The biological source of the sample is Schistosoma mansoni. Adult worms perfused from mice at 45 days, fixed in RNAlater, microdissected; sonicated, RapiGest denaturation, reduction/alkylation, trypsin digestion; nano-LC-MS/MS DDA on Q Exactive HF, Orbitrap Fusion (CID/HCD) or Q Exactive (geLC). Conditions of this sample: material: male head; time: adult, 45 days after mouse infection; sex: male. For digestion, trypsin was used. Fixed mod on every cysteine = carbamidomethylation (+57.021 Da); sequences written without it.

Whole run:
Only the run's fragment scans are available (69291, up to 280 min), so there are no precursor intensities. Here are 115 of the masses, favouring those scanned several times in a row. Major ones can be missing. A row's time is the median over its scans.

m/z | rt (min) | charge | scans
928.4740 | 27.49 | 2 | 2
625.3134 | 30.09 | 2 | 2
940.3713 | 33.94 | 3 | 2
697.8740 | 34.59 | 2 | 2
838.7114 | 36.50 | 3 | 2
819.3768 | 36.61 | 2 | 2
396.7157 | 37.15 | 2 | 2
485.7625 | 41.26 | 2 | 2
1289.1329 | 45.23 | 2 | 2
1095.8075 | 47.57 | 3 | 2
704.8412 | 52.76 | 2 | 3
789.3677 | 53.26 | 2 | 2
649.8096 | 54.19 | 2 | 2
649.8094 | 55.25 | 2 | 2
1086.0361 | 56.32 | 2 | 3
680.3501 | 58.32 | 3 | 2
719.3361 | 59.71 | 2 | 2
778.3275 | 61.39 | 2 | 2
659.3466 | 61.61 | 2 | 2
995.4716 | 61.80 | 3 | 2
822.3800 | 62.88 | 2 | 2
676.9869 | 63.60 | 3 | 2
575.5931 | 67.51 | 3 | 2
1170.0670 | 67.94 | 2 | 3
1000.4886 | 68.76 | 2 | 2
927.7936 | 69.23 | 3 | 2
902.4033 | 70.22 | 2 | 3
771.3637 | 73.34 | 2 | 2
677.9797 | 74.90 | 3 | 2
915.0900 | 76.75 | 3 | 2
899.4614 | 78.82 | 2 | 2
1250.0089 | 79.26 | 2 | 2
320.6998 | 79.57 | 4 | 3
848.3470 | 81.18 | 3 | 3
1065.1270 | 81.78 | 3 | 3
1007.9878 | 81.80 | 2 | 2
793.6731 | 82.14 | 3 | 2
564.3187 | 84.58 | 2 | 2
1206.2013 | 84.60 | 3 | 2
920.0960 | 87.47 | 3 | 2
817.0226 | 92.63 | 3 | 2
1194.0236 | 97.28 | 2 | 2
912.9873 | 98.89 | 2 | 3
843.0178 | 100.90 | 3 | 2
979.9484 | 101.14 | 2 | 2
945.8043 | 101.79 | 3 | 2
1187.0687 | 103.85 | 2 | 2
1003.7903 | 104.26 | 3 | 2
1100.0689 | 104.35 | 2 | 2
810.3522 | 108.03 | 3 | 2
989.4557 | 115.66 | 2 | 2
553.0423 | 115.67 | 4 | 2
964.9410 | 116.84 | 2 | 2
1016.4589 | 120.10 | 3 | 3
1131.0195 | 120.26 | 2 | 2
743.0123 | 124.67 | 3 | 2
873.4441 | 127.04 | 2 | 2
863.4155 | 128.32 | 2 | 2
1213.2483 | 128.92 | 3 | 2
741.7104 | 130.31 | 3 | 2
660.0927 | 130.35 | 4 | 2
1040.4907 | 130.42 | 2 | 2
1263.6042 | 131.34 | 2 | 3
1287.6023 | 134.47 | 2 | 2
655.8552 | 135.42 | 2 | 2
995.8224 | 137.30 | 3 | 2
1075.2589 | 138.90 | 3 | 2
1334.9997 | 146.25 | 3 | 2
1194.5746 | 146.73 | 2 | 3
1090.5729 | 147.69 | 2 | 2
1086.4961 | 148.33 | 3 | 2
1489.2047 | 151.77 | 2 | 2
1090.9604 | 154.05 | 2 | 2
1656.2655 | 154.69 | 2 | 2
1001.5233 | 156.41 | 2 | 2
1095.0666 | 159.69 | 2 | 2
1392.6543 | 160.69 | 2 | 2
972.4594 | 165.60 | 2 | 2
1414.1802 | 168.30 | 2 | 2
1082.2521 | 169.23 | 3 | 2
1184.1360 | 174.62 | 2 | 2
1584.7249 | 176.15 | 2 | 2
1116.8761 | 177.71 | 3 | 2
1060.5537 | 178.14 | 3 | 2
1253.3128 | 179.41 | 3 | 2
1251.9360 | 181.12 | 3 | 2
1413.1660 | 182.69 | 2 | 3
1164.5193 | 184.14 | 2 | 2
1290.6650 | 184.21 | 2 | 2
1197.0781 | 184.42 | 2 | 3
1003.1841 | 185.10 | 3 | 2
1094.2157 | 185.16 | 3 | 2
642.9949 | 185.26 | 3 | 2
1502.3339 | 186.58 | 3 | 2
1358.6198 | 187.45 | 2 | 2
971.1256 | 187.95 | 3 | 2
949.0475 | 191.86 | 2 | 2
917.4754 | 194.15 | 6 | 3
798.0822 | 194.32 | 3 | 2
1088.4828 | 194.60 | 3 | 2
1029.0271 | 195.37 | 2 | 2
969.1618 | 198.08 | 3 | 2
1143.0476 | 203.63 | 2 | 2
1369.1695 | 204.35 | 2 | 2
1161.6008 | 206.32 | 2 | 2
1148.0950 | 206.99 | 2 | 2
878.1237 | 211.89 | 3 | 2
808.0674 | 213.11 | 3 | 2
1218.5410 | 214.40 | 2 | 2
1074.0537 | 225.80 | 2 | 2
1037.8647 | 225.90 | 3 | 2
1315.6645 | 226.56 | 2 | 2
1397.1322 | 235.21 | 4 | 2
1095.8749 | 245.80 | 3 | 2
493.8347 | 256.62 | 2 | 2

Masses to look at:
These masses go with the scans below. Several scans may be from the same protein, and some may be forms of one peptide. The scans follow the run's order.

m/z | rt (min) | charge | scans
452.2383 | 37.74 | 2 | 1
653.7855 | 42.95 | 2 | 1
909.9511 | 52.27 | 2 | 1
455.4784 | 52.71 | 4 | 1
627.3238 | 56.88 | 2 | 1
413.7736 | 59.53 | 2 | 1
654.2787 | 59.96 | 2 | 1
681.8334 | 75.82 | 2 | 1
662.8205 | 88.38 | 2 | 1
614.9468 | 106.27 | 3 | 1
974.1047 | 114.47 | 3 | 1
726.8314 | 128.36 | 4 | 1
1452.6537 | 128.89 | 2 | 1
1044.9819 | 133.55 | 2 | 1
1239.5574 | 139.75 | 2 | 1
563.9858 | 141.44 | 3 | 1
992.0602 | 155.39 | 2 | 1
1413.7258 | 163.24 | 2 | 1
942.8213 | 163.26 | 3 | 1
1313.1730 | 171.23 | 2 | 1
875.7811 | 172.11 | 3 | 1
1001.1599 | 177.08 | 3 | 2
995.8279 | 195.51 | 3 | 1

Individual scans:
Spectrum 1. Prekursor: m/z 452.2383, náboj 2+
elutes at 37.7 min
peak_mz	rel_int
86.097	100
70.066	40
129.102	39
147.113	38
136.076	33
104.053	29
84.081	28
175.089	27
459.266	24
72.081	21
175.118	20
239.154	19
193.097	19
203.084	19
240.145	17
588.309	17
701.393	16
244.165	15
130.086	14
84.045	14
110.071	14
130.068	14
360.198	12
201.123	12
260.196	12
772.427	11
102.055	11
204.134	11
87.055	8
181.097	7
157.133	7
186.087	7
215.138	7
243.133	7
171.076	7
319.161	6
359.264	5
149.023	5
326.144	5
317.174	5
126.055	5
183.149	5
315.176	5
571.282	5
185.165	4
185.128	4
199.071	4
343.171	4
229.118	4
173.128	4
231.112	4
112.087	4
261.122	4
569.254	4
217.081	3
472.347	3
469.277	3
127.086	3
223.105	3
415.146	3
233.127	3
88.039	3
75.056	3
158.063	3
Identified fragments:
175.118	y1 +R
360.198	y3 +GQ
459.266	y4 +V
588.309	y5 +E
701.393	y6 +L
772.427	y7 +A
203.084	b2 +MA
343.171	y3-NH3
571.282	y5-NH3
175.089	a2
72.081	V immonium
84.045	E-H2O immonium
86.097	L/I immonium
102.055	E immonium
104.053	M immonium
112.087	R-NH3 immonium
Peptide call: MALEVGQR [99%]

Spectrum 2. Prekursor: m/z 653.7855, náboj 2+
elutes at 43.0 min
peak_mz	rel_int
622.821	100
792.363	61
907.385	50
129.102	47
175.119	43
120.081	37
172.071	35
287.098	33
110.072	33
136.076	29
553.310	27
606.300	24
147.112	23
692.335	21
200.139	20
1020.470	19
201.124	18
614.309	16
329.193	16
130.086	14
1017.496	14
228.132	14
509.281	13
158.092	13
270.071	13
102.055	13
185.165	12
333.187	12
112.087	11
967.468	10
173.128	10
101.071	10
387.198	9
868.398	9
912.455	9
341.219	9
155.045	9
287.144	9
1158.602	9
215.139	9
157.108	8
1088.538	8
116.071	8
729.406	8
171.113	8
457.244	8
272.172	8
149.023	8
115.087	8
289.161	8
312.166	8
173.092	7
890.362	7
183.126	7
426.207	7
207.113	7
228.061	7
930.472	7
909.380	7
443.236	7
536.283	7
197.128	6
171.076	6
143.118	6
Identified fragments:
175.119	y1 +R
272.172	y2 +P
329.193	y3 +G
443.236	y4 +N
606.300	y5 +Y
792.363	y7 +GE
907.385	y8 +D
1020.470	y9 +L
172.071	b2 +NG
287.098	b3 +D
157.108	y1-H2O
158.092	y1-NH3
312.166	y3-NH3
426.207	y4-NH3
890.362	y8-NH3
155.045	b2-NH3
270.071	b3-NH3
102.055	E immonium
112.087	R-NH3 immonium
136.076	Y immonium
Peptide call: NGDLDGEYNGPR [99%]

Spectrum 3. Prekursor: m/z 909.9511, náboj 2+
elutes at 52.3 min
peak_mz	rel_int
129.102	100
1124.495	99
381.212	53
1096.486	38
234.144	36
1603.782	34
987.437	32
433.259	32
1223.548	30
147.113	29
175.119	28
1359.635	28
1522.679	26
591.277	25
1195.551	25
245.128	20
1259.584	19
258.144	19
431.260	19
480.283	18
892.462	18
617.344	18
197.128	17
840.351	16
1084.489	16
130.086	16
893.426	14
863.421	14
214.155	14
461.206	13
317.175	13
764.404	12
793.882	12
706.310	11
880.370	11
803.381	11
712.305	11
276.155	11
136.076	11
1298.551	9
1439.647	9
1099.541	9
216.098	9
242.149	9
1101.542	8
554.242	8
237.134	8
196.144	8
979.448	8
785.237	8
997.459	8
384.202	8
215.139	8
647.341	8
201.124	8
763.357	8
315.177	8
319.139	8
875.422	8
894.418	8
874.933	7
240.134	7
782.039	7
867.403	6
Identified fragments:
147.113	y1 +K
234.144	y2 +S
381.212	y3 +F
480.283	y4 +V
617.344	y5 +H
764.404	y6 +F
892.462	y7 +Q
1359.635	y11
1603.782	y13 +PF
129.102	y1-H2O
130.086	y1-NH3
793.882	y13-NH3(2+)
384.202	internal FHV
712.305	internal PFTDNH
Peptide call: SKPFTDNHQFHVFSK [99%]

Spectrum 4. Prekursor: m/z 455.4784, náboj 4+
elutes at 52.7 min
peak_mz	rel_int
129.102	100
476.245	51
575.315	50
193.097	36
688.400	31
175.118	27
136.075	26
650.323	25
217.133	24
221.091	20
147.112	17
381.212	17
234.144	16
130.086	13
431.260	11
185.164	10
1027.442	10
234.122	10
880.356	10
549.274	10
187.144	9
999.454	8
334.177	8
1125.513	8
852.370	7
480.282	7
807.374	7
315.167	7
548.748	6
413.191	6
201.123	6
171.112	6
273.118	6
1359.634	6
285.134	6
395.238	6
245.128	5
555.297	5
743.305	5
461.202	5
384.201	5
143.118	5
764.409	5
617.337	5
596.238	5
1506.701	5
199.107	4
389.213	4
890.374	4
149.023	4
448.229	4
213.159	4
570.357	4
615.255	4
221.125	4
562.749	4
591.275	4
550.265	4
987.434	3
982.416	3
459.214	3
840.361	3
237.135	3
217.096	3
The same neutral mass as scan 3, in a different charge state and at about the same time. Recurring here: that scan's y1, y2, y3, y4, y5, y6 and y11.
Identified fragments:
147.112	y1 +K
234.144	y2 +S
381.212	y3 +F
480.282	y4 +V
617.337	y5 +H
764.409	y6 +F
1359.634	y11
1506.701	y12 +F
129.102	y1-H2O
130.086	y1-NH3
199.107	b2-NH3
Peptide call: SKPFTDNHQFHVFSK [90%]
Probably mixed in: GYLVSVDR, charge 2, m/z 454.75; its peaks: y1 175.118, b2 221.091, b3 334.177, y3 389.213, y4 476.245, y5 575.315, y6 688.400

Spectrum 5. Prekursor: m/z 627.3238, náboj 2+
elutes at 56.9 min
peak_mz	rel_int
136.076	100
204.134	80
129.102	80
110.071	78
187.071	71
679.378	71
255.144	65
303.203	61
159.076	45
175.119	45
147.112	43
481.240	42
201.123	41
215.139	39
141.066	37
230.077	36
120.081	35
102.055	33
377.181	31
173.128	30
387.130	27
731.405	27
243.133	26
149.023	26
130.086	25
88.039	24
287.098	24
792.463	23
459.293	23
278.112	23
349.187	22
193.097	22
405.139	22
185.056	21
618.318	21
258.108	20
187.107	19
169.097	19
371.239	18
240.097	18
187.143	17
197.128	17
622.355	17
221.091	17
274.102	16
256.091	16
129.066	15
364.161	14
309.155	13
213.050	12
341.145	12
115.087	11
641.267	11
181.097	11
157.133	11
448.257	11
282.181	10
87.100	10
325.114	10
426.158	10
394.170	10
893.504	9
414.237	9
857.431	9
Identified fragments:
147.112	y1 +K
204.134	y2 +G
303.203	y3 +V
459.293	y5 +GV
622.355	y6 +Y
679.378	y7 +G
792.463	y8 +I
893.504	y9 +T
187.071	b2 +AD
274.102	b3 +S
129.102	y1-H2O
130.086	y1-NH3
187.107	y2-NH3
256.091	b3-H2O
159.076	a2
618.318	precursor-H2O(2+)
278.112	internal GYG
377.181	internal GYGV
88.039	D immonium
136.076	Y immonium
Peptide call: ADSSTIGYGVVGK [99%]

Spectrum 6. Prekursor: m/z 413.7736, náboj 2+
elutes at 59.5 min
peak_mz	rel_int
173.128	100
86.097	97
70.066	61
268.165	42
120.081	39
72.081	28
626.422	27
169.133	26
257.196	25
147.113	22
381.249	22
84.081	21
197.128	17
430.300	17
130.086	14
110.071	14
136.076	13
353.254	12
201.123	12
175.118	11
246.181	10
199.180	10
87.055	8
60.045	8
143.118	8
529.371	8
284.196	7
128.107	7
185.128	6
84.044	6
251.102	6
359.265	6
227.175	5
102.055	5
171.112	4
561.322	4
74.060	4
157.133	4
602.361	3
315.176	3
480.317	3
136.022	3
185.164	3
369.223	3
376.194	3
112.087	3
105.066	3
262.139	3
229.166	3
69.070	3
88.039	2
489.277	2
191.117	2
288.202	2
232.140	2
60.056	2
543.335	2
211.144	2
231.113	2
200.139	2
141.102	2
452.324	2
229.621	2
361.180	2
Identified fragments:
147.113	y1 +K
246.181	y2 +V
359.265	y3 +L
430.300	y4 +A
529.371	y5 +V
626.422	y6 +P
201.123	b2 +SI
130.086	y1-NH3
60.045	a1
173.128	a2
143.118	internal VA-CO
157.133	internal AL-CO
169.133	internal PV-CO
171.112	internal VA
185.128	internal AL
197.128	internal PV
211.144	internal IP
268.165	internal PVA
284.196	internal VAL
381.249	internal IPVA
480.317	internal PVALV
70.066	P immonium
72.081	V immonium
84.081	K-NH3 immonium
86.097	L/I immonium
Peptide call: SIPVALVK [99%]

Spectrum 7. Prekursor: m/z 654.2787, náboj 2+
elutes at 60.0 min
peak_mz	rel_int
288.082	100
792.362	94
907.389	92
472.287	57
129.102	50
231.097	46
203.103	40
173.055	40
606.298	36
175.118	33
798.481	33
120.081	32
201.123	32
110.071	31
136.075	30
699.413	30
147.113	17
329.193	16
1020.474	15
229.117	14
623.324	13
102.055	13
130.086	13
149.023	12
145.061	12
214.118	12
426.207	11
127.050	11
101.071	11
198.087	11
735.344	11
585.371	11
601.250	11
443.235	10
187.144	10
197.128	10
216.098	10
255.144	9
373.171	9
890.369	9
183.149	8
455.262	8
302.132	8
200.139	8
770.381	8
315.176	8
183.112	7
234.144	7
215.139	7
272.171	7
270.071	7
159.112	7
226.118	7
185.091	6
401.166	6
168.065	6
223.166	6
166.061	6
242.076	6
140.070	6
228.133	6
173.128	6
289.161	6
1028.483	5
Relative to scan 2, this peptide measures about 0.99 Da heavier. The peaks in common include that scan's y1, y2, y3, y4, y5, y7, y8 and y9. Moved by the same mass: scan 2's b2 to 173.055, b3 to 288.082.
Identified fragments:
175.118	y1 +R
272.171	y2 +P
329.193	y3 +G
443.235	y4 +N
606.298	y5 +Y
735.344	y6 +E
792.362	y7 +G
907.389	y8 +D
1020.474	y9 +L
173.055	b2 +N[Deamidated]G
288.082	b3 +D
401.166	b4 +L
255.144	y2-NH3
426.207	y4-NH3
890.369	y8-NH3
270.071	b3-H2O
145.061	a2
373.171	a4
201.123	internal DL-CO
229.117	internal DL
102.055	E immonium
136.075	Y immonium
Peptide call: N[Deamidated]GDLDGEYNGPR [98%]

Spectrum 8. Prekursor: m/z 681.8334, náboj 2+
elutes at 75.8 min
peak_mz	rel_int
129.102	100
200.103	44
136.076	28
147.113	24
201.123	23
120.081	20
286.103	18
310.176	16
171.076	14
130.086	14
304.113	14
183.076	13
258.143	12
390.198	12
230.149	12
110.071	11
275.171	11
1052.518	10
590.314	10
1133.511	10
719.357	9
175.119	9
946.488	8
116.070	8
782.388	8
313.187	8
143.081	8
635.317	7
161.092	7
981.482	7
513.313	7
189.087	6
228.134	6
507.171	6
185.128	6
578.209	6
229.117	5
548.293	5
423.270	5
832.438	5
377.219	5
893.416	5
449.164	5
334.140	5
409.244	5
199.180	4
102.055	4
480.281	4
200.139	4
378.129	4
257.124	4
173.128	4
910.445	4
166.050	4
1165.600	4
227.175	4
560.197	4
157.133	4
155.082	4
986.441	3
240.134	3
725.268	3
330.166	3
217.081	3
Identified fragments:
147.113	y1 +K
310.176	y2 +Y
409.244	y3 +V
480.281	y4 +A
986.441	y8
1133.511	y9 +F
230.149	b2 +TK
377.219	b3 +F
129.102	y1-H2O
130.086	y1-NH3
334.140	internal DFA
378.129	internal DDF
449.164	internal DDFA
507.171	internal FEDD
102.055	E immonium
120.081	F immonium
136.076	Y immonium
Peptide call: TKFEDDFAVYK [99%]

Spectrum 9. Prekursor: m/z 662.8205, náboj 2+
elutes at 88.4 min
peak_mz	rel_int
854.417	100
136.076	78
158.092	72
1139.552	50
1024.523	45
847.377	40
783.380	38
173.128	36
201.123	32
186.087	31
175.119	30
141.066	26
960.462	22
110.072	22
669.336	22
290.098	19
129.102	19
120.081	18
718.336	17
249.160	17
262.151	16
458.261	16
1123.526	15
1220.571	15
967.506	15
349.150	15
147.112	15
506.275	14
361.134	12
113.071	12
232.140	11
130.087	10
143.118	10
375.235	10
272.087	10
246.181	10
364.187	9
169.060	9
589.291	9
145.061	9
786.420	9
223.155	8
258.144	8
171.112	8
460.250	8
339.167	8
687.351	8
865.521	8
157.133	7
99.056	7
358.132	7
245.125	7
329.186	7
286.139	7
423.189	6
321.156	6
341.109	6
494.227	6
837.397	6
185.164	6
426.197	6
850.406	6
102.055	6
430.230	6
Identified fragments:
175.119	y1 +R
262.151	y2 +S
375.235	y3 +I
506.275	y4 +M
669.336	y5 +Y
783.380	y6 +N
854.417	y7 +A
967.506	y8 +I
1024.523	y9 +G
1139.552	y10 +N[Deamidated]
186.087	b2 +NA
358.132	b4 +N[Deamidated]G
245.125	y2-NH3
837.397	y7-NH3
169.060	b2-NH3
341.109	b4-NH3
158.092	a2
143.118	internal GI-CO
171.112	internal GI
173.128	internal IS-CO
201.123	internal IS
286.139	internal N[Deamidated]GI
349.150	internal ANY
136.076	Y immonium
Peptide call: NAN[Deamidated]GIANYMISR [99%]

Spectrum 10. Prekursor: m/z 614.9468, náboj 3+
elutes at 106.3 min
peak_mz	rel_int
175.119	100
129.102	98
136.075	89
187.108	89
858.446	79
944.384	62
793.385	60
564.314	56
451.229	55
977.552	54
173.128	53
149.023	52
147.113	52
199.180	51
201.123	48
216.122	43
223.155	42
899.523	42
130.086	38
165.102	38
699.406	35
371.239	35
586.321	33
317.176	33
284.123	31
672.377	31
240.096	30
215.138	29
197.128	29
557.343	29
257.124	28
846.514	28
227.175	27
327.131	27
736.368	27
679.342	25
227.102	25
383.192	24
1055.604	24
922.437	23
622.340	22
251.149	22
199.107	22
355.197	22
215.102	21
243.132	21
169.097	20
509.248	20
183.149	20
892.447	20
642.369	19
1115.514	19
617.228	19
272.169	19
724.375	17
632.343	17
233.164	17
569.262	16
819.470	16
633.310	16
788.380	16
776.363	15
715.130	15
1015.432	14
Identified fragments:
147.113	y1 +K
944.384	y7
1015.432	y8 +A
215.102	b2 +DV
129.102	y1-H2O
130.086	y1-NH3
187.108	a2
Peptide call: DVMVVFHAPWCGHCK [90%]

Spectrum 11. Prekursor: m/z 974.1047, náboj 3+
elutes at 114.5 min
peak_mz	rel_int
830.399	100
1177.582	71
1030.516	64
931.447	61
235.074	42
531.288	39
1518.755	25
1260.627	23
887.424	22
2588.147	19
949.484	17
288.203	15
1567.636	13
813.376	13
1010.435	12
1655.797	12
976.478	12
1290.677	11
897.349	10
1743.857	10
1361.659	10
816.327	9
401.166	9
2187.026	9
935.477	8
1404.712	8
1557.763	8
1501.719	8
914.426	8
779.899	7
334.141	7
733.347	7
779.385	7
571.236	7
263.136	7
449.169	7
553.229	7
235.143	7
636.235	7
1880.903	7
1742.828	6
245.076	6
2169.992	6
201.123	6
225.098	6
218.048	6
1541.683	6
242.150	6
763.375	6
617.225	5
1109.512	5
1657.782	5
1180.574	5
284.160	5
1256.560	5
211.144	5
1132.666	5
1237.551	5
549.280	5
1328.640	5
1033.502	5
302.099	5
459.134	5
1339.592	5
Identified fragments:
288.203	y2 +LR
531.288	y4 +NE
733.347	y6 +SD
830.399	y7 +P
931.447	y8 +T
1030.516	y9 +V
1177.582	y10 +F
1290.677	y11 +L
1404.712	y12 +N
1518.755	y13 +N
1742.828	y15 +SH
235.074	b2 +SM[Oxidation]
334.141	b3 +V
449.169	b4 +D
813.376	y7-NH3
914.426	y8-NH3
1501.719	y13-NH3
2169.992	y18-NH3
571.236	b6-CH4SO
617.225	b6-H2O
201.123	internal VT
225.098	internal HS
302.099	internal DDA
401.166	internal VDDA
Peptide call: SM[Oxidation]VDDAVFCHSHNNLFVTPSDNELR [99%]

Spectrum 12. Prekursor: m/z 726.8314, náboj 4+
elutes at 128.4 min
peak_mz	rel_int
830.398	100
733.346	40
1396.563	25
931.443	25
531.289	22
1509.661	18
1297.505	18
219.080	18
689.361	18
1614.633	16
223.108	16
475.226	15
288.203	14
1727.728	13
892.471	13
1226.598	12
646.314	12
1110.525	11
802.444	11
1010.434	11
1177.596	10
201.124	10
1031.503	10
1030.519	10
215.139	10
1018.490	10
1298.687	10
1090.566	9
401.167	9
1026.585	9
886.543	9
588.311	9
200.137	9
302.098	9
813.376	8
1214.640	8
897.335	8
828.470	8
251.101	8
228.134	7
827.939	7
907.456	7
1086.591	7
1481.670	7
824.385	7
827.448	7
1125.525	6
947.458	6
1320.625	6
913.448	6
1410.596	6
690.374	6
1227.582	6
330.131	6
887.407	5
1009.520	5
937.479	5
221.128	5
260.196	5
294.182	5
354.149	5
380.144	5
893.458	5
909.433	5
Against scan 11, the neutral mass is about 16.00 Da lighter. The peaks in common include that scan's y2, y4, y6, y7, y8, y9 and y10. Shifted by that mass: scan 11's b2 to 219.080.
Identified fragments:
288.203	y2 +LR
531.289	y4 +NE
646.314	y5 +D
733.346	y6 +S
830.398	y7 +P
931.443	y8 +T
1030.519	y9 +V
1177.596	y10 +F
219.080	b2 +SM
1614.633	b14
1727.728	b15 +L
813.376	y7-NH3
913.448	y8-H2O
1227.582	y21-H2O(2+)
200.137	internal NL-CO
201.124	internal VT
228.134	internal NL
302.098	internal DDA
330.131	internal VDD
401.167	internal VDDA
Peptide call: SMVDDAVFCHSHNNLFVTPSDNELR [90%]

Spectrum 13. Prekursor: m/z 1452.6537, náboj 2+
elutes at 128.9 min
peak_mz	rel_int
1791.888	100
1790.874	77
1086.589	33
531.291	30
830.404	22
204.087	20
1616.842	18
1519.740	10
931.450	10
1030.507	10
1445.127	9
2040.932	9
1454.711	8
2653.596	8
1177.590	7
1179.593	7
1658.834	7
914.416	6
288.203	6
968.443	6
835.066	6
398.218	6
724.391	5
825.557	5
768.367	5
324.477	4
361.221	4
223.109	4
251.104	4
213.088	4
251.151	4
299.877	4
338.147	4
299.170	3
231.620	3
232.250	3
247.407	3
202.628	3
Same neutral mass as scan 12, in a different charge state. Recurring here: that scan's y2, y4, y7, y8, y9 and y10.
Identified fragments:
288.203	y2 +LR
531.291	y4 +NE
830.404	y7 +PSD
931.450	y8 +T
1030.507	y9 +V
1177.590	y10 +F
914.416	y8-NH3
Peptide call: SMVDDAVFCHSHNNLFVTPSDNELR [90%]

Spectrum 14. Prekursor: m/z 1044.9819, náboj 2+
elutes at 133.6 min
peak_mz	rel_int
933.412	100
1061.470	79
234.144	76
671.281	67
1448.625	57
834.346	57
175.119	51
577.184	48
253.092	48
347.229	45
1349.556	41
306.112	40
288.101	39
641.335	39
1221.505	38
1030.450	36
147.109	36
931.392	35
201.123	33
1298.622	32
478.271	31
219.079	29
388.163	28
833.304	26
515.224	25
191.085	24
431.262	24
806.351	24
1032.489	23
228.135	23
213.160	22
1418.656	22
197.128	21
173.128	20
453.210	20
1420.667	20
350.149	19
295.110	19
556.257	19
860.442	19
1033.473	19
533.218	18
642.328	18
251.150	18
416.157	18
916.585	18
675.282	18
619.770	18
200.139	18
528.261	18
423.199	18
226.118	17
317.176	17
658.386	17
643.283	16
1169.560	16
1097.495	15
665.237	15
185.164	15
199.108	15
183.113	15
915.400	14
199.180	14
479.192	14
Identified fragments:
234.144	y2 +SK
347.229	y3 +L
478.271	y4 +M
641.335	y5 +Y
219.079	b2 +SM
306.112	b3 +S
556.257	b5 +IH
671.281	b6 +D
834.346	b7 +Y
933.412	b8 +V
1061.470	b9 +Q
1221.505	b10 +C
1349.556	b11 +Q
675.282	b11(2+)
1448.625	b12 +V
806.351	b13(2+) +Y
288.101	b3-H2O
915.400	b8-H2O
191.085	a2
528.261	a5
643.283	a6
1033.473	a9
173.128	internal SI-CO
183.113	internal SI-H2O
200.139	internal VQ-CO
201.123	internal SI
228.135	internal VQ
251.150	internal IH
253.092	internal HD
295.110	internal YM
388.163	internal VQC
416.157	internal HDY
453.210	internal SIHD
515.224	internal HDYV
Peptide call: SMSIHDYVQCQVYMLSK [99%]

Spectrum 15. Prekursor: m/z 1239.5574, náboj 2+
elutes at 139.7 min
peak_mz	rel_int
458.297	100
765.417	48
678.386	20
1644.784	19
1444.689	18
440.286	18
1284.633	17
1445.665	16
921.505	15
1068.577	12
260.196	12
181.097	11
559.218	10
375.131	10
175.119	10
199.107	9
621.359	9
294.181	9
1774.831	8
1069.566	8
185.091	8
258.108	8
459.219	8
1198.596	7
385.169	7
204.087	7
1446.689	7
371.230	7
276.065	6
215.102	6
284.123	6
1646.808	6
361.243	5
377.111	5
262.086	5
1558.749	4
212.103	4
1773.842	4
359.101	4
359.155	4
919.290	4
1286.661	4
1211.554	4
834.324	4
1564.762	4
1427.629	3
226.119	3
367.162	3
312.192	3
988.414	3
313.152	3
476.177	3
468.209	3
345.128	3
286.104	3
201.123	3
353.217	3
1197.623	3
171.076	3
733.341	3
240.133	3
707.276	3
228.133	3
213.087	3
Identified fragments:
260.196	y2 +LK
361.243	y3 +T
458.297	y4 +P
621.359	y5 +Y
678.386	y6 +G
765.417	y7 +S
921.505	y9 +GV
1068.577	y10 +F
1197.623	y11 +E
1284.633	y12 +S
1444.689	y13 +C
1644.784	y15 +SI
1773.842	y16 +E
215.102	b2 +VD
375.131	b3 +C
476.177	b4 +T
834.324	b7 +TQE
440.286	y4-H2O
1427.629	y13-NH3
559.218	b5-H2O
181.097	internal PT-H2O
199.107	internal PT
201.123	internal SI
258.108	internal QE
262.086	internal CT
276.065	internal DC
294.181	internal PTL-H2O
312.192	internal PTL
359.101	internal DCT-H2O
359.155	internal TQE
377.111	internal DCT
1774.831	y16 M+1
Peptide call: VDCTTQESICSEFGVSGYPTLK [99%]

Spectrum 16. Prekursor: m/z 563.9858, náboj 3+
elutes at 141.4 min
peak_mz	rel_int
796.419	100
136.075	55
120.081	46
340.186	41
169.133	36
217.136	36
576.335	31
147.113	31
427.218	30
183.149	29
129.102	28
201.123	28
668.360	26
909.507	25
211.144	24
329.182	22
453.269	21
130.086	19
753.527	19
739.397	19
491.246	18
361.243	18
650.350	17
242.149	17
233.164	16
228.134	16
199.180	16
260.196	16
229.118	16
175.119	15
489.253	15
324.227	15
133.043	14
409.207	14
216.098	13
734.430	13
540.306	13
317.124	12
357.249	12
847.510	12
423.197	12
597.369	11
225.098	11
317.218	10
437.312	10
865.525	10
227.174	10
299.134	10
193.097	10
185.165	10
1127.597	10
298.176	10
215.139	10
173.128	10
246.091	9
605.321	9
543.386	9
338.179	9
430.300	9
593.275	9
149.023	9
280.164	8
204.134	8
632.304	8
Identified fragments:
147.113	y1 +K
260.196	y2 +L
361.243	y3 +T
576.335	y5 +SQ
739.397	y6 +Y
796.419	y7 +G
909.507	y8 +I
242.149	b2 +LQ
329.182	b3 +S
668.360	b6 +PIE
129.102	y1-H2O
130.086	y1-NH3
409.207	b4-NH3
650.350	b6-H2O
280.164	internal SPI-H2O
298.176	internal SPI
340.186	internal PIE
427.218	internal SPIE
453.269	internal PIEI
136.075	Y immonium
Peptide call: LQSPIEIIGYSQTLK [99%]

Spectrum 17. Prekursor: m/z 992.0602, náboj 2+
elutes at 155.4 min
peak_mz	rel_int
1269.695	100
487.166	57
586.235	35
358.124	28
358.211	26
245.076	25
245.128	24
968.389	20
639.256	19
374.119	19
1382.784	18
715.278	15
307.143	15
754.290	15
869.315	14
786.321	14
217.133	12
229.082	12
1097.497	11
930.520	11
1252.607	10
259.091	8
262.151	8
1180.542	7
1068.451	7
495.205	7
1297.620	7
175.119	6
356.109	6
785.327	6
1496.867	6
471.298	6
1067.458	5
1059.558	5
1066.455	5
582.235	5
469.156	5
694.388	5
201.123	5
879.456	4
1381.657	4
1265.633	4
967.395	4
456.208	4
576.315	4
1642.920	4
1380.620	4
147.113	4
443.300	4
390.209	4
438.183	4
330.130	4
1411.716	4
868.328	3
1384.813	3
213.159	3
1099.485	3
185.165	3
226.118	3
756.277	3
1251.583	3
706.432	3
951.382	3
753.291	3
Identified fragments:
175.119	y1 +R
694.388	y6
930.520	y8 +HV
1059.558	y9 +E
1269.695	y11 +PI
1382.784	y12 +L
1642.920	y14 +FL
226.118	b2-H2O
358.211	internal PFL
471.298	internal PFLL
576.315	internal PIEHV
Peptide call: DKPFLLPIEHVFTITGR [90%]

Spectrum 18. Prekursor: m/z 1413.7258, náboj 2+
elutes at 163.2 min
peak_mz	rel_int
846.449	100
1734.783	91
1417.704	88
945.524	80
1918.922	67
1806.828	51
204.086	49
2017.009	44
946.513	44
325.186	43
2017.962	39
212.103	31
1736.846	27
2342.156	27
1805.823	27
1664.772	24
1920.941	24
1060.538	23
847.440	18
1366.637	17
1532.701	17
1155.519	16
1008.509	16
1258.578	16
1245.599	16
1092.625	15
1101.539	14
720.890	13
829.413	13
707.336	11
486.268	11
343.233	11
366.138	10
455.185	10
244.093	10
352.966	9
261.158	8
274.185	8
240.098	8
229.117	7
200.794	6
Identified fragments:
274.185	y2 +VR
846.449	y7
945.524	y8 +V
1060.538	y9 +D
1245.599	y11 +AN
1417.704	y13 +AT
1532.701	y14 +D
1734.783	y16 +AM
1805.823	y17 +A
1918.922	y18 +L
2017.962	y19 +V
2342.156	y22 +PNL
1092.625	b10
829.413	y7-NH3
244.093	internal NE
325.186	internal PNL
455.185	internal NEPN
1806.828	y17 M+1
Peptide call: LKNEPNLVLAAMDATANDVPSPYQVR [90%]

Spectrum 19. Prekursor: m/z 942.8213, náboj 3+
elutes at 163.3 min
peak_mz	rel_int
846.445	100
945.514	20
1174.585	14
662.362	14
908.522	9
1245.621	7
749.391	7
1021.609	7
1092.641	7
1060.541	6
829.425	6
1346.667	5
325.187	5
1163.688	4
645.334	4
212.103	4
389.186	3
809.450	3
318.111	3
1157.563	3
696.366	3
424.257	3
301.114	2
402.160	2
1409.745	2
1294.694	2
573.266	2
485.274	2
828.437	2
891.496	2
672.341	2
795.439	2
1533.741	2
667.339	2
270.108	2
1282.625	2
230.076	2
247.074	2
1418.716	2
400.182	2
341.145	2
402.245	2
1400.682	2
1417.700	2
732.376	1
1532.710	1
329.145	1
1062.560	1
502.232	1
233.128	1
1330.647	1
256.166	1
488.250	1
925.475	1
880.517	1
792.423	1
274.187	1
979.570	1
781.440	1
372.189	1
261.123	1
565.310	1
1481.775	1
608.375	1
Same neutral mass as scan 18, at another charge and at about the same time. The peaks in common include scan 18's b10, y2, y7, y8, y9, y11 and y13.
Identified fragments:
274.187	y2 +VR
402.245	y3 +Q
565.310	y4 +Y
662.362	y5 +P
749.391	y6 +S
846.445	y7 +P
945.514	y8 +V
1060.541	y9 +D
1174.585	y10 +N
1245.621	y11 +A
1346.667	y12 +T
1417.700	y13 +A
485.274	b4
696.366	b6 +PN
809.450	b7 +L
908.522	b8 +V
1021.609	b9 +L
1092.641	b10 +A
1163.688	b11 +A
1409.745	b13 +MD
645.334	y5-NH3
828.437	y7-H2O
829.425	y7-NH3
1157.563	y10-NH3
1400.682	y13-NH3
792.423	b7-NH3
891.496	b8-NH3
212.103	internal PN
230.076	internal ND
233.128	internal PY-CO
247.074	internal MD
256.166	internal LAA
261.123	internal PY
301.114	internal AND
318.111	internal AMD
325.187	internal PNL
329.145	internal NDV
341.145	internal NEP
372.189	internal KNE
400.182	internal ANDV
402.160	internal TAND
424.257	internal PNLV
488.250	internal PYQV
573.266	internal PSPYQ
608.375	internal PNLVLA
Peptide call: LKNEPNLVLAAMDATANDVPSPYQVR [99%]

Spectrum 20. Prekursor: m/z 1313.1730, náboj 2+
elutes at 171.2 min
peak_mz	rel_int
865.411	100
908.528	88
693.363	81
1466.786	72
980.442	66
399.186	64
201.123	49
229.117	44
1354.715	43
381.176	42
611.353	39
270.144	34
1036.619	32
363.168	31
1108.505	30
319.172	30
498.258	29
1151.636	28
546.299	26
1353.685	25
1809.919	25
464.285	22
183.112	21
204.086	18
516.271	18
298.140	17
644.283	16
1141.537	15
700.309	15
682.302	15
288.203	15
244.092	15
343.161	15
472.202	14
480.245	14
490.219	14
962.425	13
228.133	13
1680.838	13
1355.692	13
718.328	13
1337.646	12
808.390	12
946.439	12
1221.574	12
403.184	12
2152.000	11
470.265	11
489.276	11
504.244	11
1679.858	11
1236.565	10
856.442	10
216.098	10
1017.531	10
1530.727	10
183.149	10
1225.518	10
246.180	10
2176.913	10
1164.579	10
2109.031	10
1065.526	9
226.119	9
Identified fragments:
246.180	y2 +VK
464.285	y4 +AF
611.353	y5 +F
908.528	y8 +PTV
1036.619	y9 +K
1151.636	y10 +D
1353.685	y12 +SD
1466.786	y13 +L
229.117	b2 +EV
516.271	b5 +STV
718.328	b7 +SD
946.439	b9 +VE
298.140	b3-H2O
399.186	b4-H2O
498.258	b5-H2O
700.309	b7-H2O
1141.537	b11-H2O
201.123	a2
343.161	internal VEN
403.184	internal TVSD
Peptide call: EVSTVSDVENVLSDDKPTVFAFVK [99%]

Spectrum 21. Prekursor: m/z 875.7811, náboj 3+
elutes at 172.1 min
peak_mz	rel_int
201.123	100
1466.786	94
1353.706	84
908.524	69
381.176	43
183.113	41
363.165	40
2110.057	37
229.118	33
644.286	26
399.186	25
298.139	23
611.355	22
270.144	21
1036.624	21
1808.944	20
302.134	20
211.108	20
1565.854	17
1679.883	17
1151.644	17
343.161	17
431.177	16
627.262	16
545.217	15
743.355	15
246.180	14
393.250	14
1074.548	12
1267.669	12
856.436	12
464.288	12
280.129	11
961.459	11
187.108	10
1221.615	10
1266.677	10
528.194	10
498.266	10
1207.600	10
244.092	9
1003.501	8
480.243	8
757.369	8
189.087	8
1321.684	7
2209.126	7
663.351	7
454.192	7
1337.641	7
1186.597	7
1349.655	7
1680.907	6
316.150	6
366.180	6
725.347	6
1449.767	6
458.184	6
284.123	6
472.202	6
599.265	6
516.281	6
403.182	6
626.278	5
Same neutral mass as scan 20, at another charge. The peaks in common include scan 20's y2, y4, y5, y8, y9, y10, y12 and y13.
Identified fragments:
246.180	y2 +VK
393.250	y3 +F
464.288	y4 +A
611.355	y5 +F
908.524	y8 +PTV
1036.624	y9 +K
1151.644	y10 +D
1266.677	y11 +D
1353.706	y12 +S
1466.786	y13 +L
1565.854	y14 +V
1679.883	y15 +N
1808.944	y16 +E
2110.057	y19 +SDV
2209.126	y20 +V
229.118	b2 +EV
316.150	b3 +S
1449.767	y13-NH3
1003.501	y18-NH3(2+)
211.108	b2-H2O
298.139	b3-H2O
399.186	b4-H2O
201.123	a2
187.108	internal VS
189.087	internal ST
244.092	internal EN
284.123	internal VSD-H2O
302.134	internal VSD
343.161	internal VEN
366.180	internal FAF
403.182	internal TVSD
431.177	internal SDVE
458.184	internal DVEN
516.281	internal PTVFA
663.351	internal PTVFAF
Peptide call: EVSTVSDVENVLSDDKPTVFAFVK [99%]

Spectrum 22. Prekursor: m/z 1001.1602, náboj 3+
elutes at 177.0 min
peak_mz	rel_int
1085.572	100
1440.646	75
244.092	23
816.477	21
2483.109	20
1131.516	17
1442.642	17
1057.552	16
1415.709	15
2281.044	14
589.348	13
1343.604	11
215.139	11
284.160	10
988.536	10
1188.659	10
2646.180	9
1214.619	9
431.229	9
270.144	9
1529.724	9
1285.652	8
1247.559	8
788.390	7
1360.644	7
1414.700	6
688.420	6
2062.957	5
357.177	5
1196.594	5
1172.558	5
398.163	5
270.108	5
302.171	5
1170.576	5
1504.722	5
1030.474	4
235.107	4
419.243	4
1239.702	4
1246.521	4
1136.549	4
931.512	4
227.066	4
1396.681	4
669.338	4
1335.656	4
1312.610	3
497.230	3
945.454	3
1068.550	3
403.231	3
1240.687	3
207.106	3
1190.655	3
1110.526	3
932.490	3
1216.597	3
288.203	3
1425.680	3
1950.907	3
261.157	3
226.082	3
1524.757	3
Identified fragments:
419.243	y3 +LMR
589.348	y5 +GI
688.420	y6 +V
816.477	y7 +Q
931.512	y8 +D
988.536	y9 +G
1085.572	y10 +P
1214.619	y11 +E
1285.652	y12 +A
1247.559	b11
1360.644	b12 +L
1068.550	y10-NH3
1196.594	y11-H2O
1396.681	y13-NH3
270.144	b3-H2O
1343.604	b12-NH3
1524.757	b14-CH4SO
270.108	internal PGD
284.160	internal TVT-H2O
302.171	internal TVT
357.177	internal LDQ
398.163	internal PGDQ
Peptide call: STVTGIEM[Oxidation]FHQLLDQAEPGDQVGILMR [90%]

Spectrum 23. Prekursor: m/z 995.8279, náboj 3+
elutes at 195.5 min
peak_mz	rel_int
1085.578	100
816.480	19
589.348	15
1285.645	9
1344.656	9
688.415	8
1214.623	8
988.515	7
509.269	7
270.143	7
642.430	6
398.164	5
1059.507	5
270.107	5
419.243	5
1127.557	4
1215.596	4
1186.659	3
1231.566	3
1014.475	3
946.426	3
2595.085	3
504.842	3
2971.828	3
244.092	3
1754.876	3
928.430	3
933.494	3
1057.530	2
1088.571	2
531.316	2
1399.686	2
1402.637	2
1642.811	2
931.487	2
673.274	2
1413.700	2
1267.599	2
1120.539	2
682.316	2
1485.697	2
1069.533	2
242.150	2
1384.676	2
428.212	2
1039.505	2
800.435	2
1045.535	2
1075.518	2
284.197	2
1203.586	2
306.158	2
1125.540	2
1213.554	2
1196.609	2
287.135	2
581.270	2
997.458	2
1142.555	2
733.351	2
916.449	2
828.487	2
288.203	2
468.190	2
Compared with scan 22, the neutral mass is about 16.00 Da lighter. Shared peaks include that scan's y3, y5, y6, y7, y9, y10, y11 and y12. Shifted by that mass: that scan's b11 to 1231.566, b12 to 1344.656.
Identified fragments:
306.158	y2 +MR
419.243	y3 +L
589.348	y5 +GI
688.415	y6 +V
816.480	y7 +Q
931.487	y8 +D
988.515	y9 +G
1085.578	y10 +P
1214.623	y11 +E
1285.645	y12 +A
1413.700	y13 +Q
1754.876	y16 +LLD
1231.566	b11
1344.656	b12 +L
1196.609	y11-H2O
1075.518	y19-NH3(2+)
270.143	b3-H2O
428.212	b5-H2O
1213.554	b11-H2O
242.150	internal QL
244.092	internal DQ
270.107	internal PGD
284.197	internal GIL
398.164	internal PGDQ
Peptide call: STVTGIEMFHQLLDQAEPGDQVGILMR [99%]

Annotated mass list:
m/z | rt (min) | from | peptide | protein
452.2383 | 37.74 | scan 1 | MALEVGQR | Elongation factor Tu (G4V780)
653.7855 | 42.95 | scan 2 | NGDLDGEYNGPR | Probable protein disulfide-isomerase ER-60 (P38658)
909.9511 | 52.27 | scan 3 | SKPFTDNHQFHVFSK | Elongation factor Tu (G4V780)
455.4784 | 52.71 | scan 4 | SKPFTDNHQFHVFSK | Elongation factor Tu (G4V780)
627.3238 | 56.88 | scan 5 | ADSSTIGYGVVGK | Elongation factor Tu (G4V780)
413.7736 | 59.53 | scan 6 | SIPVALVK | Probable protein disulfide-isomerase ER-60 (P38658)
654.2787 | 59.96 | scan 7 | N[Deamidated]GDLDGEYNGPR | Probable protein disulfide-isomerase ER-60 (P38658)
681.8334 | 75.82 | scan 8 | TKFEDDFAVYK | Probable protein disulfide-isomerase ER-60 (P38658)
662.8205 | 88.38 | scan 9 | NAN[Deamidated]GIANYMISR | Probable protein disulfide-isomerase ER-60 (P38658)
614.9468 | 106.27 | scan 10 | DVMVVFHAPWCGHCK | a variant or close relative of Probable protein disulfide-isomerase ER-60 (P38658)
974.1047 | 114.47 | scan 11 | SM[Oxidation]VDDAVFCHSHNNLFVTPSDNELR | Probable protein disulfide-isomerase ER-60 (P38658)
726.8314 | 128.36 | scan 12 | SMVDDAVFCHSHNNLFVTPSDNELR | Probable protein disulfide-isomerase ER-60 (P38658)
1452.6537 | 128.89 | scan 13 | SMVDDAVFCHSHNNLFVTPSDNELR | Probable protein disulfide-isomerase ER-60 (P38658)
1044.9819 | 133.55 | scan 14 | SMSIHDYVQCQVYMLSK | Elongation factor Tu (G4V780)
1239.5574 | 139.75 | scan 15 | VDCTTQESICSEFGVSGYPTLK | Probable protein disulfide-isomerase ER-60 (P38658)
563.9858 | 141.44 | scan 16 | LQSPIEIIGYSQTLK | Elongation factor Tu (G4V780)
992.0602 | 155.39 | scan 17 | DKPFLLPIEHVFTITGR | Elongation factor Tu (G4V780)
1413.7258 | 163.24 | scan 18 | LKNEPNLVLAAMDATANDVPSPYQVR | a variant or close relative of Probable protein disulfide-isomerase ER-60 (P38658)
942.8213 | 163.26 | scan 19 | LKNEPNLVLAAMDATANDVPSPYQVR | a variant or close relative of Probable protein disulfide-isomerase ER-60 (P38658)
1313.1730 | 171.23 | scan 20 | EVSTVSDVENVLSDDKPTVFAFVK | Probable protein disulfide-isomerase ER-60 (P38658)
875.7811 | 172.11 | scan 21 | EVSTVSDVENVLSDDKPTVFAFVK | Probable protein disulfide-isomerase ER-60 (P38658)
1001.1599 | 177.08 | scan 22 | STVTGIEM[Oxidation]FHQLLDQAEPGDQVGILMR | Elongation factor Tu (G4V780)
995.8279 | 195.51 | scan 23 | STVTGIEMFHQLLDQAEPGDQVGILMR | Elongation factor Tu (G4V780)

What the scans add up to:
- Scans 1, 3, 4, 5, 14, 16, 17, 22 and 23: 7 peptides of Elongation factor Tu (G4V780). These scans cover residues 243-259, 274-315, 333-349, 355-369, 402-409 and 414-426 of its 438 residues.
- Scans 2, 6, 7, 8, 9, 10, 11, 12, 13, 15, 18, 19, 20 and 21: 9 peptides of Probable protein disulfide-isomerase ER-60 (P38658) or of its close relatives.